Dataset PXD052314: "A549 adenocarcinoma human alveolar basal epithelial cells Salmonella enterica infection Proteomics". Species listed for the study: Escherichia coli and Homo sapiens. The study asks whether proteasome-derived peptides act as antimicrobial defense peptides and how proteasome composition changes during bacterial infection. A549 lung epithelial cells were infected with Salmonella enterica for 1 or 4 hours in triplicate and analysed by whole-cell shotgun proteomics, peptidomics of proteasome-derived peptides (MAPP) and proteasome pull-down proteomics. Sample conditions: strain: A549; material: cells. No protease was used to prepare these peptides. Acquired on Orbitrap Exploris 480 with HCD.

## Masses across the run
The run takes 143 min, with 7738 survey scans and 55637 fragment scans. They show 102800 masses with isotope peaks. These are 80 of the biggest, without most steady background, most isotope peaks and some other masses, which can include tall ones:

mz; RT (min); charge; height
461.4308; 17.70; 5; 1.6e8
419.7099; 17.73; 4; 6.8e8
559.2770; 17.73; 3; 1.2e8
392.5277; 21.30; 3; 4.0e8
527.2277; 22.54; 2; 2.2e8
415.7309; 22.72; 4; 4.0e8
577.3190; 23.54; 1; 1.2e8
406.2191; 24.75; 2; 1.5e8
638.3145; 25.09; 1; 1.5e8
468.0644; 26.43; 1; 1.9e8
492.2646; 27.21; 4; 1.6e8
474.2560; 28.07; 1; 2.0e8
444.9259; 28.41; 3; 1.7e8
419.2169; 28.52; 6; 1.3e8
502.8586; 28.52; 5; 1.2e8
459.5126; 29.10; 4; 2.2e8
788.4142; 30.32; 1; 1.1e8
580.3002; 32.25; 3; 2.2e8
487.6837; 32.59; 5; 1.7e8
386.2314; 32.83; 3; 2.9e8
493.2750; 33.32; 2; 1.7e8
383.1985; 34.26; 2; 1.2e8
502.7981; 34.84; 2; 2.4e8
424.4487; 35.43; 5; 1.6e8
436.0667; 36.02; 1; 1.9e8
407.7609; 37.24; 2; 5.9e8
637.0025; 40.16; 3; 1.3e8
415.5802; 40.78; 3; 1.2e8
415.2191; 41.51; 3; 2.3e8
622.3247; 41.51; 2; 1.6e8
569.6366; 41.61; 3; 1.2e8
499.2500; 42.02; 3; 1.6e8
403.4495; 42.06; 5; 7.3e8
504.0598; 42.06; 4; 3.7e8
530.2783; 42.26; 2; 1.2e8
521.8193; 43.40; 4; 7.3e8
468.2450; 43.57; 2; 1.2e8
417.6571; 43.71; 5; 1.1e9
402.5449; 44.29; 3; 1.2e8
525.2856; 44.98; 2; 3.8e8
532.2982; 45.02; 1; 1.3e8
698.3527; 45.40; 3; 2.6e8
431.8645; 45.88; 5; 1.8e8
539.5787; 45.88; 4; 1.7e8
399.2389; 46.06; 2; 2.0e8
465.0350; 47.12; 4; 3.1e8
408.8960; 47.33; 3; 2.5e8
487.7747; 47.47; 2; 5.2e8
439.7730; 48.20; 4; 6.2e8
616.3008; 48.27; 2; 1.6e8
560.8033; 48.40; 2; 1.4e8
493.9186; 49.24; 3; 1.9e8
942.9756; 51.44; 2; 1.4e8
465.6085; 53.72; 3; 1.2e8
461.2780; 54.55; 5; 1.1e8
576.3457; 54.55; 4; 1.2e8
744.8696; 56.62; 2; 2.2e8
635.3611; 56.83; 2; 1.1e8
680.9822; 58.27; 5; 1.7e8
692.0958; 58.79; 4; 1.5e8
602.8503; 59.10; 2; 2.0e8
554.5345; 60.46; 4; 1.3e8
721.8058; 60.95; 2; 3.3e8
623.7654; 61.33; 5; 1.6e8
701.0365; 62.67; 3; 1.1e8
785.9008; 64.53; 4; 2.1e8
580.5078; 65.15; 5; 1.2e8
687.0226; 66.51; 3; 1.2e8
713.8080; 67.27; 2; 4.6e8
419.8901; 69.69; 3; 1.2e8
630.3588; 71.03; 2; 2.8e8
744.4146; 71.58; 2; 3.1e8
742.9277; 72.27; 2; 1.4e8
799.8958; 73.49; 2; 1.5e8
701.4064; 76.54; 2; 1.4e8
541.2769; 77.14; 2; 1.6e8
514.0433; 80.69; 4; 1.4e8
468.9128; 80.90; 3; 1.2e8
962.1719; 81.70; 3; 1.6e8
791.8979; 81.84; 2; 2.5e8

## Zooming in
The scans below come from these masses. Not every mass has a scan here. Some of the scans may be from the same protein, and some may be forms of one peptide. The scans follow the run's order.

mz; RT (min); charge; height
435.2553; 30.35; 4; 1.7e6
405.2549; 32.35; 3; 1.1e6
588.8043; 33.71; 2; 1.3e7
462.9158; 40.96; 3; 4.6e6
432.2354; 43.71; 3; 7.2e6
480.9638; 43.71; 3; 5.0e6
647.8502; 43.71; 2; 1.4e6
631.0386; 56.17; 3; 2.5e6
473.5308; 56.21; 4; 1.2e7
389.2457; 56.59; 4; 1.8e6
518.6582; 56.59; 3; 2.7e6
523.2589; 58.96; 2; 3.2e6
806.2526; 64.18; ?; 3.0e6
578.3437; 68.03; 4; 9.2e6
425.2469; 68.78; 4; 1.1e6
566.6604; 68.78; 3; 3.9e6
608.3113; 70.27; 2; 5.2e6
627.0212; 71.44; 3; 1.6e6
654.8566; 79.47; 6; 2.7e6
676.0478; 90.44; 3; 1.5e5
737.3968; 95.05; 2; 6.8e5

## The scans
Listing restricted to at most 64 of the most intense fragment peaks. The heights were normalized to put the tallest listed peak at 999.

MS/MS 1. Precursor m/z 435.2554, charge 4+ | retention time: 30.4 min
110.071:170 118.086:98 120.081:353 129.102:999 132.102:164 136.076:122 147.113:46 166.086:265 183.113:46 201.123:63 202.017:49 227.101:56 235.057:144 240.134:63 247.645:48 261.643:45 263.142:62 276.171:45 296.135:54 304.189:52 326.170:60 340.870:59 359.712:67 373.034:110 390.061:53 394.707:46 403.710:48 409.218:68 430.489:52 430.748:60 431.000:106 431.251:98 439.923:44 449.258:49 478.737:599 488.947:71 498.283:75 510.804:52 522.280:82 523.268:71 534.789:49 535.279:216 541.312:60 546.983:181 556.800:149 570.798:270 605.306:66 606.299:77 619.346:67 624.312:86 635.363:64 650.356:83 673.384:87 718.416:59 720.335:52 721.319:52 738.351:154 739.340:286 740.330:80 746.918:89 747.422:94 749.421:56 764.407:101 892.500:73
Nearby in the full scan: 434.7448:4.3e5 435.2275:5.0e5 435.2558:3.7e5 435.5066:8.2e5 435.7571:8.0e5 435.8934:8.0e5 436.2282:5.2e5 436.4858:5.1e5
Annotation:
118.09	y1 +V
718.42	y6
359.71	y6^2
522.28	b4
261.64	b4^2
635.36	b5 +I
764.41	b6 +E
892.50	b7 +K
510.80	b8^2 +K
340.87	b8^3
673.38	b11^2 +PEV
449.26	b11^3
746.92	b12^2 +F
498.28	b12^3
431.00	precursor-NH3^4
326.17	int(PEV)
110.07	H immonium
120.08	F immonium
431.25	precursor-NH3^4+i
747.42	b12^2+i
Peptide matches:
- HREVIEKKPEVFKV | 99%
From: Phosphatidate phosphatase LPIN3 (LPIN3, Q9BQK8)
Apparently also in the isolation window: GTHLGGTNL (2+, m/z 435.23): y1 132.10, b3 296.14, b4 409.22, b7 624.31, b8 738.35

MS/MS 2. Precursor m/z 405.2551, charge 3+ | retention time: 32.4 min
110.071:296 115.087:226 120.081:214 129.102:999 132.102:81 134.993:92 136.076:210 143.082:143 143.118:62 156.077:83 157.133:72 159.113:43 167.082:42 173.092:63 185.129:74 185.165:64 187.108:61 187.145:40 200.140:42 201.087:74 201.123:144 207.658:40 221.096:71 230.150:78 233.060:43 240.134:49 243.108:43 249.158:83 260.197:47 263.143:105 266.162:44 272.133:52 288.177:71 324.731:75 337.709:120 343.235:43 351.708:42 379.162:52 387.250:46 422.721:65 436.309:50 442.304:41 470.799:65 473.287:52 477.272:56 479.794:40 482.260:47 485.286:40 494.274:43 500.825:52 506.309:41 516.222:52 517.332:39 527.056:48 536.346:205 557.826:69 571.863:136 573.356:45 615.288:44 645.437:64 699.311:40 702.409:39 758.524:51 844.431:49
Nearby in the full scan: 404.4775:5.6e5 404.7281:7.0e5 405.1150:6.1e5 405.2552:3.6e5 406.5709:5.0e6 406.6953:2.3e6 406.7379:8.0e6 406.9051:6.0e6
Annotation:
132.10	y1 +I
260.20	y2 +K
517.33	y4 +KE
645.44	y5 +K
758.52	y6 +L
436.31	y7^2 +L
500.83	y8^2 +E
536.35	y9^2 +A
571.86	y10^2 +A
143.08	b2 +AA
115.09	a2
Peptide matches:
- AAAELLKKEKI | 99%
From: Transketolase (TKT, P29401)

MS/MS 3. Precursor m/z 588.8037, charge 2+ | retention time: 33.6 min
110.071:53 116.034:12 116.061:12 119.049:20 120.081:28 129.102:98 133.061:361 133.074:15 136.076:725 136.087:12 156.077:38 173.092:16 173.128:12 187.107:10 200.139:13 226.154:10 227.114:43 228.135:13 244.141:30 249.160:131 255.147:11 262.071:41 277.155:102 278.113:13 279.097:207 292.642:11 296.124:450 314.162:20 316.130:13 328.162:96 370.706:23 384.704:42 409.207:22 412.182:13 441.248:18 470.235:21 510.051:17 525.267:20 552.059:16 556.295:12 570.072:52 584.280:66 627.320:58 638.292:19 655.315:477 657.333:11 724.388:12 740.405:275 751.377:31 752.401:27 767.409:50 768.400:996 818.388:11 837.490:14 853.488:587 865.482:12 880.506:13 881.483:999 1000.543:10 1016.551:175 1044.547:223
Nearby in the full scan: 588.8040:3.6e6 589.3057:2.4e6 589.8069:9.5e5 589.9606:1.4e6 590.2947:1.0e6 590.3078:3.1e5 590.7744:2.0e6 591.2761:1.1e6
Annotation:
133.06	y1 +N
296.12	y2 +Y
409.21	y3 +I
244.14	b2 +SR
470.24	b4 +PE
584.28	b5 +N
292.64	b5^2
655.32	b6 +A
328.16	b6^2
768.40	b7 +I
384.70	b7^2
881.48	b8 +I
441.25	b8^2
1044.55	b9 +Y
116.03	y1-NH3
278.11	y2-H2O
279.10	y2-NH3
227.11	b2-NH3
638.29	b6-NH3
751.38	b7-NH3
627.32	a6
740.41	a7
853.49	a8
1016.55	a9
249.16	int(IY-CO)
277.16	int(IY)
412.18	int(PENA)
525.27	int(PENAI)
136.08	Y immonium
Peptide matches:
- SRPENAIIYN | 98%
From: Transketolase (TKT, P29401)

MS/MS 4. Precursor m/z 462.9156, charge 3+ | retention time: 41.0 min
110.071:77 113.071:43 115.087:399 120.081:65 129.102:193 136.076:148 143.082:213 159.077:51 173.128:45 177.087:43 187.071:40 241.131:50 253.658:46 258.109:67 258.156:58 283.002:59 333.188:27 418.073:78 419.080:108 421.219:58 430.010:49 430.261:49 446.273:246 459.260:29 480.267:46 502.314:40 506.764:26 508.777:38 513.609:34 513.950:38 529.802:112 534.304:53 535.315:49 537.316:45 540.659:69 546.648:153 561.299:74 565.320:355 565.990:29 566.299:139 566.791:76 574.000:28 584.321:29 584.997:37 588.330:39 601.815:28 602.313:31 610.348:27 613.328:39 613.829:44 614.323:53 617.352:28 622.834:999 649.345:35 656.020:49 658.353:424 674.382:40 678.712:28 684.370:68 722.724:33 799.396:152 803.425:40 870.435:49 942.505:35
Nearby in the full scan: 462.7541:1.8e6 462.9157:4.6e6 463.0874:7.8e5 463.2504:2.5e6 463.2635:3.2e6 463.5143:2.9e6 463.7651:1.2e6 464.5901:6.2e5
Annotation:
446.27	y4
561.30	y5 +D
674.38	y6 +L
803.43	y7 +E
480.27	y8^2 +R
529.80	y9^2 +V
565.32	y10^2 +A
622.83	y11^2 +D
658.35	y12^2 +A
143.08	b2 +AA
258.11	b3 +D
584.32	b6 +AVR
942.51	y8-NH3
613.83	y11-H2O^2
614.32	y11-NH3^2
649.35	y12-H2O^2
115.09	a2
159.08	int(AD-CO)
187.07	int(AD)
258.16	int(RT)
Peptide matches:
- AADAVRELDGRTL | 99%
From: Serine/arginine-rich splicing factor 3 (SRSF3, P84103)

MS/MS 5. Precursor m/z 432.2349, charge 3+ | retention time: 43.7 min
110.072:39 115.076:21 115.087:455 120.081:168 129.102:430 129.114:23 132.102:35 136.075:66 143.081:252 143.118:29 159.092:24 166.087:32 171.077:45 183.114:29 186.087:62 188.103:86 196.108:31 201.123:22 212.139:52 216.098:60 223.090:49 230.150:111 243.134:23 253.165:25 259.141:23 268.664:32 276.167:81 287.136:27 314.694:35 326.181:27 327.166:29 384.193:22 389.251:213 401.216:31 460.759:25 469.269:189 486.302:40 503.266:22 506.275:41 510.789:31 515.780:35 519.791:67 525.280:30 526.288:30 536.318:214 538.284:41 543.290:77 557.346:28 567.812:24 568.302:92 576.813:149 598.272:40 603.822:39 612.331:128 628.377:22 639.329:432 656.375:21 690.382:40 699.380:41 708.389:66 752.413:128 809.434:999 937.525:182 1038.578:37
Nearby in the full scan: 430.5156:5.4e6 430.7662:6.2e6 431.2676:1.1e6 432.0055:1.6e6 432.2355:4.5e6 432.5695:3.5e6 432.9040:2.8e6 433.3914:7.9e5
Annotation:
276.17	y2 +RT
389.25	y3 +I
536.32	y4 +F
268.66	y4^2
639.33	y5 +C
752.41	y6 +I
809.43	y7 +G
937.53	y8 +K
469.27	y8^2
1038.58	y9 +T
519.79	y9^2
576.81	y10^2 +N
612.33	y11^2 +A
143.08	b2 +AA
543.29	b6
656.38	b7 +I
259.14	y2-NH3
460.76	y8-NH3^2
510.79	y9-H2O^2
567.81	y10-H2O^2
568.30	y10-NH3^2
603.82	y11-NH3^2
525.28	b6-H2O
115.09	a2
628.38	a7
186.09	int(AN)
188.10	int(NT-CO)
212.14	int(TK-H2O)
216.10	int(NT)
230.15	int(TK)
287.14	int(ANT)
401.22	int(NTKG)
120.08	F immonium
129.11	R immonium
Peptide matches:
- AANTKGICFIRT | 99%
From: Transketolase (TKT, P29401)

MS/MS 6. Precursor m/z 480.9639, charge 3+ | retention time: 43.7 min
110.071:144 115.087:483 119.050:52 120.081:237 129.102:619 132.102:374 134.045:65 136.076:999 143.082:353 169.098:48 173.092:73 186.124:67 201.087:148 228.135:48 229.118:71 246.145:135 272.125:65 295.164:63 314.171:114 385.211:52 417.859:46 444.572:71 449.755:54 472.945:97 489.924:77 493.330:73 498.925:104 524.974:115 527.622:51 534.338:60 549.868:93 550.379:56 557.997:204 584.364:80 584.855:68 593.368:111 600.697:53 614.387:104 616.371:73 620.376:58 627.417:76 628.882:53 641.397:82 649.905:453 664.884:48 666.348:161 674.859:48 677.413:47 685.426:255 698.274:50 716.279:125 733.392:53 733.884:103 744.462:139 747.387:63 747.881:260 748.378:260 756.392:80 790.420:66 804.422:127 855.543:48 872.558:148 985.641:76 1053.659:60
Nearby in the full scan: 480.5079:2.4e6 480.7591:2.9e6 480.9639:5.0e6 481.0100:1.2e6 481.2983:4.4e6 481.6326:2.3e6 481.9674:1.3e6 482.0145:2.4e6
Compared with scan 2, this peptide measures about 227.13 Da heavier. Recurring here: scan 2's b2 and y1. Shifted by that mass, divided by the ion's charge: that scan's y4 to 744.46 (y6 here), y5 to 872.56 (y7 here), y6 to 985.64 (y8 here), y7^2 to 549.87 (y9^2 here), y8^2 to 614.39 (y10^2 here).
Annotation:
132.10	y1 +I
246.15	y2 +N
616.37	y5 +EKI
744.46	y6 +K
872.56	y7 +K
985.64	y8 +L
549.87	y9^2 +L
614.39	y10^2 +E
649.91	y11^2 +A
685.43	y12^2 +A
143.08	b2 +AA
228.14	y2-H2O
229.12	y2-NH3
641.40	y11-NH3^2
115.09	a2
186.12	a3
272.13	int(AAE)
314.17	int(AEL)
385.21	int(AAEL)
Peptide matches:
- AAAELLKKEKINI | 99%
From: Transketolase (TKT, P29401)

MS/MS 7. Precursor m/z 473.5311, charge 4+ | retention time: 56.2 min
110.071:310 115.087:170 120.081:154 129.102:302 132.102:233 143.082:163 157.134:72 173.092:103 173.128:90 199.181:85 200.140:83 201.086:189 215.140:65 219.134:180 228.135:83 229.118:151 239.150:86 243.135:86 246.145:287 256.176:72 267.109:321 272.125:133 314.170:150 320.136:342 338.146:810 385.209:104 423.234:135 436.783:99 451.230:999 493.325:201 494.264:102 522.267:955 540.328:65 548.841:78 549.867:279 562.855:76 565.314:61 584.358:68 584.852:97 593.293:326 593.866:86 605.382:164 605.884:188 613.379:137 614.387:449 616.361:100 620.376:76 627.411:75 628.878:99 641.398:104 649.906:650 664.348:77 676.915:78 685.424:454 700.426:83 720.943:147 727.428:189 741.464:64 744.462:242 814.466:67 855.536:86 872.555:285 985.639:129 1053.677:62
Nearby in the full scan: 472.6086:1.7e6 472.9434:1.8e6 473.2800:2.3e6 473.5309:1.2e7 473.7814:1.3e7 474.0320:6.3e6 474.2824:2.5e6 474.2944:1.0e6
Compared with scan 6, this peptide measures about 450.23 Da heavier. Shared peaks include that scan's y5, y6, y7, y8, y9^2, y10^2, y11^2 and y12^2.
Annotation:
132.10	y1 +I
246.15	y2 +N
616.36	y5 +EKI
744.46	y6 +K
872.56	y7 +K
436.78	y7^2
985.64	y8 +L
493.33	y8^2
549.87	y9^2 +L
614.39	y10^2 +E
649.91	y11^2 +A
685.42	y12^2 +A
720.94	y13^2 +A
267.11	b2 +HE
338.15	b3 +A
451.23	b4 +L
522.27	b5 +A
664.35	b7 +AA
228.14	y2-H2O
229.12	y2-NH3
727.43	y6-NH3
855.54	y7-NH3
605.38	y10-H2O^2
641.40	y11-NH3^2
676.92	y12-NH3^2
320.14	b3-H2O
423.23	a4
115.09	int(AA-CO)
143.08	int(AA)
173.09	int(EA-CO)
201.09	int(EA)
215.14	int(EL-CO)
243.14	int(EL)
272.13	int(AAE)
314.17	int(EAL)
385.21	int(EALA)
110.07	H immonium
605.88	y10-H2O^2+i
Peptide matches:
- HEALAAAELLKKEKINI | 99%
From: Transketolase (TKT, P29401)

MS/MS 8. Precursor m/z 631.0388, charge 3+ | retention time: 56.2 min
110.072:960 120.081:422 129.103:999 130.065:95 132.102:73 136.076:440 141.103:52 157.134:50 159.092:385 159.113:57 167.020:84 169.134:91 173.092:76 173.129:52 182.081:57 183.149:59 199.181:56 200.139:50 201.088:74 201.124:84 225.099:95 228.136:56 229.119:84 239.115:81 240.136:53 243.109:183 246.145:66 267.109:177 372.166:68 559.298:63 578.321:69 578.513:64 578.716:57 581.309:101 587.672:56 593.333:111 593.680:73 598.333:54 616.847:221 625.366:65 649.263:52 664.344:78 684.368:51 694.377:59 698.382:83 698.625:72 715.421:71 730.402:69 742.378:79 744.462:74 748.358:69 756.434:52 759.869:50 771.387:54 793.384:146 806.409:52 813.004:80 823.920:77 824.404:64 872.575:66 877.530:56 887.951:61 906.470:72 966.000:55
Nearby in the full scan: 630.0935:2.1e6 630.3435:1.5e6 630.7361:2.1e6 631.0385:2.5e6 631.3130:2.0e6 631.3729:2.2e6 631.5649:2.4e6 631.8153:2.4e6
The same neutral mass as scan 7, at another charge and at about the same time. Shared peaks include that scan's b2, b7, y1, y2 and y6.
Annotation:
132.10	y1 +I
246.15	y2 +N
744.46	y6
813.00	y15^2
877.53	y16^2 +E
267.11	b2 +HE
664.34	b7
793.38	b8 +E
906.47	b9 +L
228.14	y2-H2O
229.12	y2-NH3
694.38	b13-NH3^2
239.12	a2
625.37	precursor-NH3^3
110.07	H immonium
Peptide matches:
- HEALAAAELLKKEKINI | 99%
From: Transketolase (TKT, P29401)

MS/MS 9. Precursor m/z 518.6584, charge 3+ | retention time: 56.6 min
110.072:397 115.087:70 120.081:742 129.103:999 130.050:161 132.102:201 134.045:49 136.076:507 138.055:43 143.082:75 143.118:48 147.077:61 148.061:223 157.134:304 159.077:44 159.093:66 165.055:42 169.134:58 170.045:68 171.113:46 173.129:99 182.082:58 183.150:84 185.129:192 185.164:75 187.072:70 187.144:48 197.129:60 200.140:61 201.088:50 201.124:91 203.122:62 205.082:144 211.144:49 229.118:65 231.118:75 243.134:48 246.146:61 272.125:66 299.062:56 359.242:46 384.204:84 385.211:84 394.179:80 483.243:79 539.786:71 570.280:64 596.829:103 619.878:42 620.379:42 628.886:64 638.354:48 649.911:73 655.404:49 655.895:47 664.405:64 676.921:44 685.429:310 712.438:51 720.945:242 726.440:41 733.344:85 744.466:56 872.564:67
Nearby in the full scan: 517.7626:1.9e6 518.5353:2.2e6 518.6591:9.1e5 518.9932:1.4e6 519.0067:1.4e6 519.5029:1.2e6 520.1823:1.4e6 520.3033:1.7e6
Against scan 6, the neutral mass is about 113.08 Da heavier. The peaks in common include that scan's y1, y2, y6, y7, y11^2 and y12^2.
Annotation:
132.10	y1 +I
246.15	y2 +N
744.47	y6
872.56	y7 +K
649.91	y11^2
685.43	y12^2 +A
720.95	y13^2 +A
185.13	b2 +LA
229.12	y2-NH3
676.92	y12-NH3^2
712.44	y13-NH3^2
664.41	b7-H2O
157.13	a2
272.13	int(AAE)
385.21	int(AAEL)
Peptide matches:
- LAAAELLKKEKINI | 99%
From: Transketolase (TKT, P29401)

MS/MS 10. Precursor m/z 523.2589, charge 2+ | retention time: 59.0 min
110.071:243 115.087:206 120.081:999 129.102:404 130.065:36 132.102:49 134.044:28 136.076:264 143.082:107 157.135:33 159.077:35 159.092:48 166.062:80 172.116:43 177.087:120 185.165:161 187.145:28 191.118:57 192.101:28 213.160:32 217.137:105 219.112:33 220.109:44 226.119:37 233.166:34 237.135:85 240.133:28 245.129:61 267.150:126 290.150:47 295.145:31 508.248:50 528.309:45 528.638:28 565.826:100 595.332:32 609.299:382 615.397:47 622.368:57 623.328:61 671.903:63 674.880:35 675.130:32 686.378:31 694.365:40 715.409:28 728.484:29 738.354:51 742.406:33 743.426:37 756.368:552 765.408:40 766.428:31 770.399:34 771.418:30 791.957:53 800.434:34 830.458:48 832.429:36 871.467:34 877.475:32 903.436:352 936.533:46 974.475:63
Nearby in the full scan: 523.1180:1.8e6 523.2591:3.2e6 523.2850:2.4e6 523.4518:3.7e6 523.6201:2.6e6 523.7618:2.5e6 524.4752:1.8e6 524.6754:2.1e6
Annotation:
134.04	y1 +D
508.25	y4 +RAF
609.30	y5 +T
756.37	y6 +F
903.44	y7 +F
974.48	y8 +A
143.08	b2 +AA
290.15	b3 +F
694.37	b6 +FTR
765.41	b7 +A
738.35	y6-H2O
115.09	a2
191.12	int(AF-CO)
219.11	int(AF)
267.15	int(FF-CO)
295.15	int(FF)
120.08	F immonium
Peptide matches:
- AAFFTRAFD | 99%
From: Transketolase (TKT, P29401) (or a close relative)

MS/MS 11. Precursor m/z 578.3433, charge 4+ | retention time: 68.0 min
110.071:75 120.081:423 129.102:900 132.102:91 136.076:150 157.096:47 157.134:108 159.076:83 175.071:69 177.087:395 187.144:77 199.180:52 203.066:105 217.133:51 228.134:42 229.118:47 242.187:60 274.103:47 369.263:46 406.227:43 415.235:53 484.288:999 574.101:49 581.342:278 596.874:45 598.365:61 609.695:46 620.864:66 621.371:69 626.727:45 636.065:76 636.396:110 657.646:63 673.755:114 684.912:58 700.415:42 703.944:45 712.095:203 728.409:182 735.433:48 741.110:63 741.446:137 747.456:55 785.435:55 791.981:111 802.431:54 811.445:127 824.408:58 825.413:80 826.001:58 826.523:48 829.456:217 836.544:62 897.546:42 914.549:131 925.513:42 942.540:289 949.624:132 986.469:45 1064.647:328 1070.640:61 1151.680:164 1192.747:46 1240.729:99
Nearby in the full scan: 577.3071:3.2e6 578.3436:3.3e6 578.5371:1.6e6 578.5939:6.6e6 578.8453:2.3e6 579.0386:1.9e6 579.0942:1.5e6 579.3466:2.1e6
Annotation:
177.09	y2 +SA
1240.73	y11
620.86	y11^2
684.91	y12^2 +K
791.98	y14^2 +TI
609.70	y16^3 +PF
369.26	b3 +RVL
484.29	b4 +D
581.34	b5 +P
728.41	b6 +F
829.46	b7 +T
415.24	b7^2
942.54	b8 +I
1070.64	b9 +K
598.37	b15^3
636.07	b16^3 +I
673.76	b17^3 +L
712.10	b18^3 +D
741.11	b19^3 +S
159.08	y2-H2O
274.10	y3-H2O
897.55	y8-H2O
120.08	b2-NH3^2
811.45	b7-H2O
406.23	b7-H2O^2
925.51	b8-NH3
700.42	a6
914.55	a8
175.07	int(DS-CO)
203.07	int(DS)
229.12	int(LD)
242.19	int(IK)
621.37	y11^2+i
636.40	b16^3+i
741.45	b19^3+i
Peptide matches:
- RVLDPFTIKPLDRKLILDSA | 99%
From: Transketolase (TKT, P29401)

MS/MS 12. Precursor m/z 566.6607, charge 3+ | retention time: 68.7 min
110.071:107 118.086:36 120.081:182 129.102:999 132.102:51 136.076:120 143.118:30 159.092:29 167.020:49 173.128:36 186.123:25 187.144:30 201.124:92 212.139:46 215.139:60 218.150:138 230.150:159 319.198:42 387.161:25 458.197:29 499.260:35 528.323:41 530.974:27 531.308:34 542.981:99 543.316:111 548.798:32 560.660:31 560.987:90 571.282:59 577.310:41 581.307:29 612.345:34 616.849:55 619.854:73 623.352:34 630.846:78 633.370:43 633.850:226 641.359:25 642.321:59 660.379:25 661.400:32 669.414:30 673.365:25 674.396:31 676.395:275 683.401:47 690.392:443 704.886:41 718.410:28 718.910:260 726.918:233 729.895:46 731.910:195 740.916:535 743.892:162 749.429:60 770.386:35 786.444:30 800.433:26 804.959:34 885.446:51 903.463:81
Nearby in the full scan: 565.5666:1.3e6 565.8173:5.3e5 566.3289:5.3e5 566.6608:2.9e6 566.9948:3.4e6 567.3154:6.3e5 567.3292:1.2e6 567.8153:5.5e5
Annotation:
218.15	y2 +KA
319.20	y3 +T
528.32	y15^3
387.16	b3 +DRD
458.20	b4 +A
571.28	b5 +I
642.32	b6 +A
770.39	b7 +Q
548.80	b10^2 +AVR
577.31	b11^2 +G
633.85	b12^2 +L
690.39	b13^2 +I
740.92	b14^2 +T
804.96	b15^2 +K
201.12	y2-NH3
731.91	b14-H2O^2
560.66	precursor-H2O^3
560.99	precursor-NH3^3
Peptide matches:
- DRDAIAQAVRGLITKA | 99%
From: Transketolase (TKT, P29401)

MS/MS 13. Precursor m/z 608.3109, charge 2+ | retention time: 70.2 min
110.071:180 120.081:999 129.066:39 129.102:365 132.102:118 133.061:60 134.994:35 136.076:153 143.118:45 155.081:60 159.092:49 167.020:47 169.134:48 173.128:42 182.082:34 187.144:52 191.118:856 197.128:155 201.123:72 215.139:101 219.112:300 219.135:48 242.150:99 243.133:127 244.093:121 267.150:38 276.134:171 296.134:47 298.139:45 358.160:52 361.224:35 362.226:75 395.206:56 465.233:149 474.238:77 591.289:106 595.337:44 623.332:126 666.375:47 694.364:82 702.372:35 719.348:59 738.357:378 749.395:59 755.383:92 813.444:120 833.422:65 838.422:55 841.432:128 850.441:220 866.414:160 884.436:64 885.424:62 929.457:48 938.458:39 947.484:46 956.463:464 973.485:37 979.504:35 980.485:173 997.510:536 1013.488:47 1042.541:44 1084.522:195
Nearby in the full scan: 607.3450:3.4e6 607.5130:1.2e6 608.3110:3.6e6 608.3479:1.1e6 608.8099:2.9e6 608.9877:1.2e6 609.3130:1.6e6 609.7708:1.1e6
Annotation:
132.10	y1 +I
749.40	y6
850.44	y7 +T
997.51	y8 +F
219.11	b2 +AF
623.33	b5 +FTR
694.36	b6 +A
841.43	b7 +F
956.46	b8 +D
1084.52	b9 +Q
242.15	y2-H2O
243.13	y2-NH3
358.16	y3-NH3
833.42	y7-NH3
979.50	y8-H2O
980.49	y8-NH3
938.46	b8-H2O
191.12	a2
595.34	a5
666.38	a6
813.44	a7
244.09	int(DQ)
120.08	F immonium
Peptide matches:
- AFFTRAFDQI | 90%
- AFFTRAFDQL | 5%
The sequence fits with Ile and with Leu.
From: Transketolase (TKT, P29401) (or a close relative)

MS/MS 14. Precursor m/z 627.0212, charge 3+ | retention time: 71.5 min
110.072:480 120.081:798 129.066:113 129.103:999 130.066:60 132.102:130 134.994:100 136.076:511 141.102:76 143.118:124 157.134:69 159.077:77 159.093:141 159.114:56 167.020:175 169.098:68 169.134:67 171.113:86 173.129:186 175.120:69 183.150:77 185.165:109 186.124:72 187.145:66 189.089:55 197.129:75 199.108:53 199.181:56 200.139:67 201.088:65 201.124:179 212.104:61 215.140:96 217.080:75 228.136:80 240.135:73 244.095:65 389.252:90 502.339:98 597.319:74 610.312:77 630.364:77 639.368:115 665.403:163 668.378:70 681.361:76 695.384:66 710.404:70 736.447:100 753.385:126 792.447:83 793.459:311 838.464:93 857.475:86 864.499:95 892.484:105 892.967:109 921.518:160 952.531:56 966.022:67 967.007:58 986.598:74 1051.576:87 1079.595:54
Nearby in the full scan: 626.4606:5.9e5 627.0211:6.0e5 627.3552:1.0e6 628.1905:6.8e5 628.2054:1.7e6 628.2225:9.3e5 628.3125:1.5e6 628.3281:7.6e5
Annotation:
175.12	y1 +R
389.25	y3 +LT
502.34	y4 +I
665.40	y5 +Y
736.45	y6 +A
793.46	y7 +G
864.50	y8 +A
921.52	y9 +G
1079.60	y11 +GT
171.11	b2 +GL
186.12	y3-H2O^2
141.10	b3-H2O^2
143.12	a2
136.08	Y immonium
Peptide matches:
- GLKSIIGMGTGAGAYILTR | 99%
From: Protein NDRG1 (NDRG1, Q92597)

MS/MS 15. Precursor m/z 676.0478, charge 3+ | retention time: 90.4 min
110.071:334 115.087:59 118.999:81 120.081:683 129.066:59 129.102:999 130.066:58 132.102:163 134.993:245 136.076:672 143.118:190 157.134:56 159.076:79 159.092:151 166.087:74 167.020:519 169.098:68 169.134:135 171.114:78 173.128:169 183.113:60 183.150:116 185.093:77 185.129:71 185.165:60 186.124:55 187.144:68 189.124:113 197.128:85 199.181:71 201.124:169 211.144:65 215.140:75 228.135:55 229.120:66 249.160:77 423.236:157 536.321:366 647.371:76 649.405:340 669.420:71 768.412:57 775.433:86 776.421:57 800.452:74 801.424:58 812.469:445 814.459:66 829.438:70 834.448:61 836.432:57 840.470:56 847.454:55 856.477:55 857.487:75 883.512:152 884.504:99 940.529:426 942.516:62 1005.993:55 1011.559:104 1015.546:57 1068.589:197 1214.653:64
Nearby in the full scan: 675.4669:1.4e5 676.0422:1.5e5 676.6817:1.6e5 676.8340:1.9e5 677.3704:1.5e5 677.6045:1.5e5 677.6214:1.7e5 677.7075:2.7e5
Compared with scan 14, the neutral mass is about 147.08 Da heavier. The peaks in common include that scan's b2. Moved by the same mass: that scan's y3 to 536.32 (y4 here), y4 to 649.41 (y5 here), y5 to 812.47 (y6 here), y6 to 883.51 (y7 here), y7 to 940.53 (y8 here).
Annotation:
166.09	y1 +F
423.24	y3 +TR
536.32	y4 +L
649.41	y5 +I
812.47	y6 +Y
883.51	y7 +A
940.53	y8 +G
1011.56	y9 +A
1068.59	y10 +G
171.11	b2 +GL
857.49	b9
1214.65	b14
840.47	b9-NH3
143.12	a2
129.07	int(GA)
159.08	int(GT)
173.13	int(SI-CO)
183.11	int(SI-H2O)
187.14	int(LT-CO)
197.13	int(LT-H2O)
201.12	int(SI)
215.14	int(LT)
120.08	F immonium
136.08	Y immonium
Peptide matches:
- GLKSIIGMGTGAGAYILTRF | 90%
From: Protein NDRG1 (NDRG1, Q92597)

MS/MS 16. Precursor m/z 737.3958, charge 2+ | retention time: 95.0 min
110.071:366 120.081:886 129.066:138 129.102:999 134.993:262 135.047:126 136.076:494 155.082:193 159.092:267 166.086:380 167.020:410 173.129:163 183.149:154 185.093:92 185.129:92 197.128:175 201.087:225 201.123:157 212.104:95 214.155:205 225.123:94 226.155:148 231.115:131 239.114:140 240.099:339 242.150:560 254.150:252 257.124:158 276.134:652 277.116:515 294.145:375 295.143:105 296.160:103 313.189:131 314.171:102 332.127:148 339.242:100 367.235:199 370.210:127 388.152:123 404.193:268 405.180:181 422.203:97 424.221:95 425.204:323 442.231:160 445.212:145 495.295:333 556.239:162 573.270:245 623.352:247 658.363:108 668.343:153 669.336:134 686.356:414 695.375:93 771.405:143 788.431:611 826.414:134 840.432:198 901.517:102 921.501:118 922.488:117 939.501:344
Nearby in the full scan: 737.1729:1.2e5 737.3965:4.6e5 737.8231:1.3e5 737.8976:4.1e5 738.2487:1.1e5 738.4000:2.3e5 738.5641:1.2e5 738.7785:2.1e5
Annotation:
166.09	y1 +F
294.15	y2 +Q
422.20	y3 +Q
788.43	y7
901.52	y8 +L
242.15	b2 +QL
313.19	b3 +A
442.23	b4 +E
573.27	b5 +M
686.36	b6 +L
840.43	b8 +PG
939.50	b9 +V
276.13	y2-H2O
277.12	y2-NH3
404.19	y3-H2O
405.18	y3-NH3
771.41	y7-NH3
225.12	b2-NH3
296.16	b3-NH3
424.22	b4-H2O
425.20	b4-NH3
556.24	b5-NH3
668.34	b6-H2O
669.34	b6-NH3
214.16	a2
658.36	a6
155.08	int(PG)
185.13	int(LA)
201.09	int(AE)
254.15	int(PGV)
257.12	int(QQ)
314.17	int(LAE)
332.13	int(AEM)
367.24	int(LPGV)
370.21	int(LQQ)
445.21	int(LAEM)
495.30	int(PGVLQ)
623.35	int(PGVLQQ)
120.08	F immonium
Peptide matches:
- QLAEMLPGVLQQF | 99%
From: Protein NDRG1 (NDRG1, Q92597)

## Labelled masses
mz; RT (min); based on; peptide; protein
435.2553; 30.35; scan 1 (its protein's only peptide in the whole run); HREVIEKKPEVFKV; LPIN3 (rests on one peptide)
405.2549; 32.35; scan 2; AAAELLKKEKI; TKT
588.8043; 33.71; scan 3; SRPENAIIYN; TKT
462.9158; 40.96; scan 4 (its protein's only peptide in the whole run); AADAVRELDGRTL; SRSF3 (rests on one peptide)
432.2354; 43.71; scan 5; AANTKGICFIRT; TKT
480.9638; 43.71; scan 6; AAAELLKKEKINI; TKT
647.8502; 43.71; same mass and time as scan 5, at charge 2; AANTKGICFIRT; TKT
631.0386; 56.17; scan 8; HEALAAAELLKKEKINI; TKT
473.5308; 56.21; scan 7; HEALAAAELLKKEKINI; TKT
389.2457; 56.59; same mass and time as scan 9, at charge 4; LAAAELLKKEKINI; TKT
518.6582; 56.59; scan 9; LAAAELLKKEKINI; TKT
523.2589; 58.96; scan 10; AAFFTRAFD; TKT (or a close relative)
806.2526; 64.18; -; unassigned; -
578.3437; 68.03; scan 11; RVLDPFTIKPLDRKLILDSA; TKT
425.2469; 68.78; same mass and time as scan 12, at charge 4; DRDAIAQAVRGLITKA; TKT
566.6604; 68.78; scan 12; DRDAIAQAVRGLITKA; TKT
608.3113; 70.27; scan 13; AFFTRAFDQI; TKT (or a close relative)
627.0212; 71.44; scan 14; GLKSIIGMGTGAGAYILTR; NDRG1
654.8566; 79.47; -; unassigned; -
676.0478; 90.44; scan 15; GLKSIIGMGTGAGAYILTRF; NDRG1
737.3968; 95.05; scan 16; QLAEMLPGVLQQF; NDRG1

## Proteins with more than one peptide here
- Scans 2, 3, 5, 6, 7, 8, 9, 10, 11, 12 and 13: 10 peptides of Transketolase (TKT, P29401). These scans cover residues 390-400, 461-482, 513-549 and 608-623 of its 623 residues. 2 of the peptides could also come from a close relative.
- Scans 14, 15 and 16: 3 peptides of Protein NDRG1 (NDRG1, Q92597). These scans cover residues 117-149 of its 394 residues.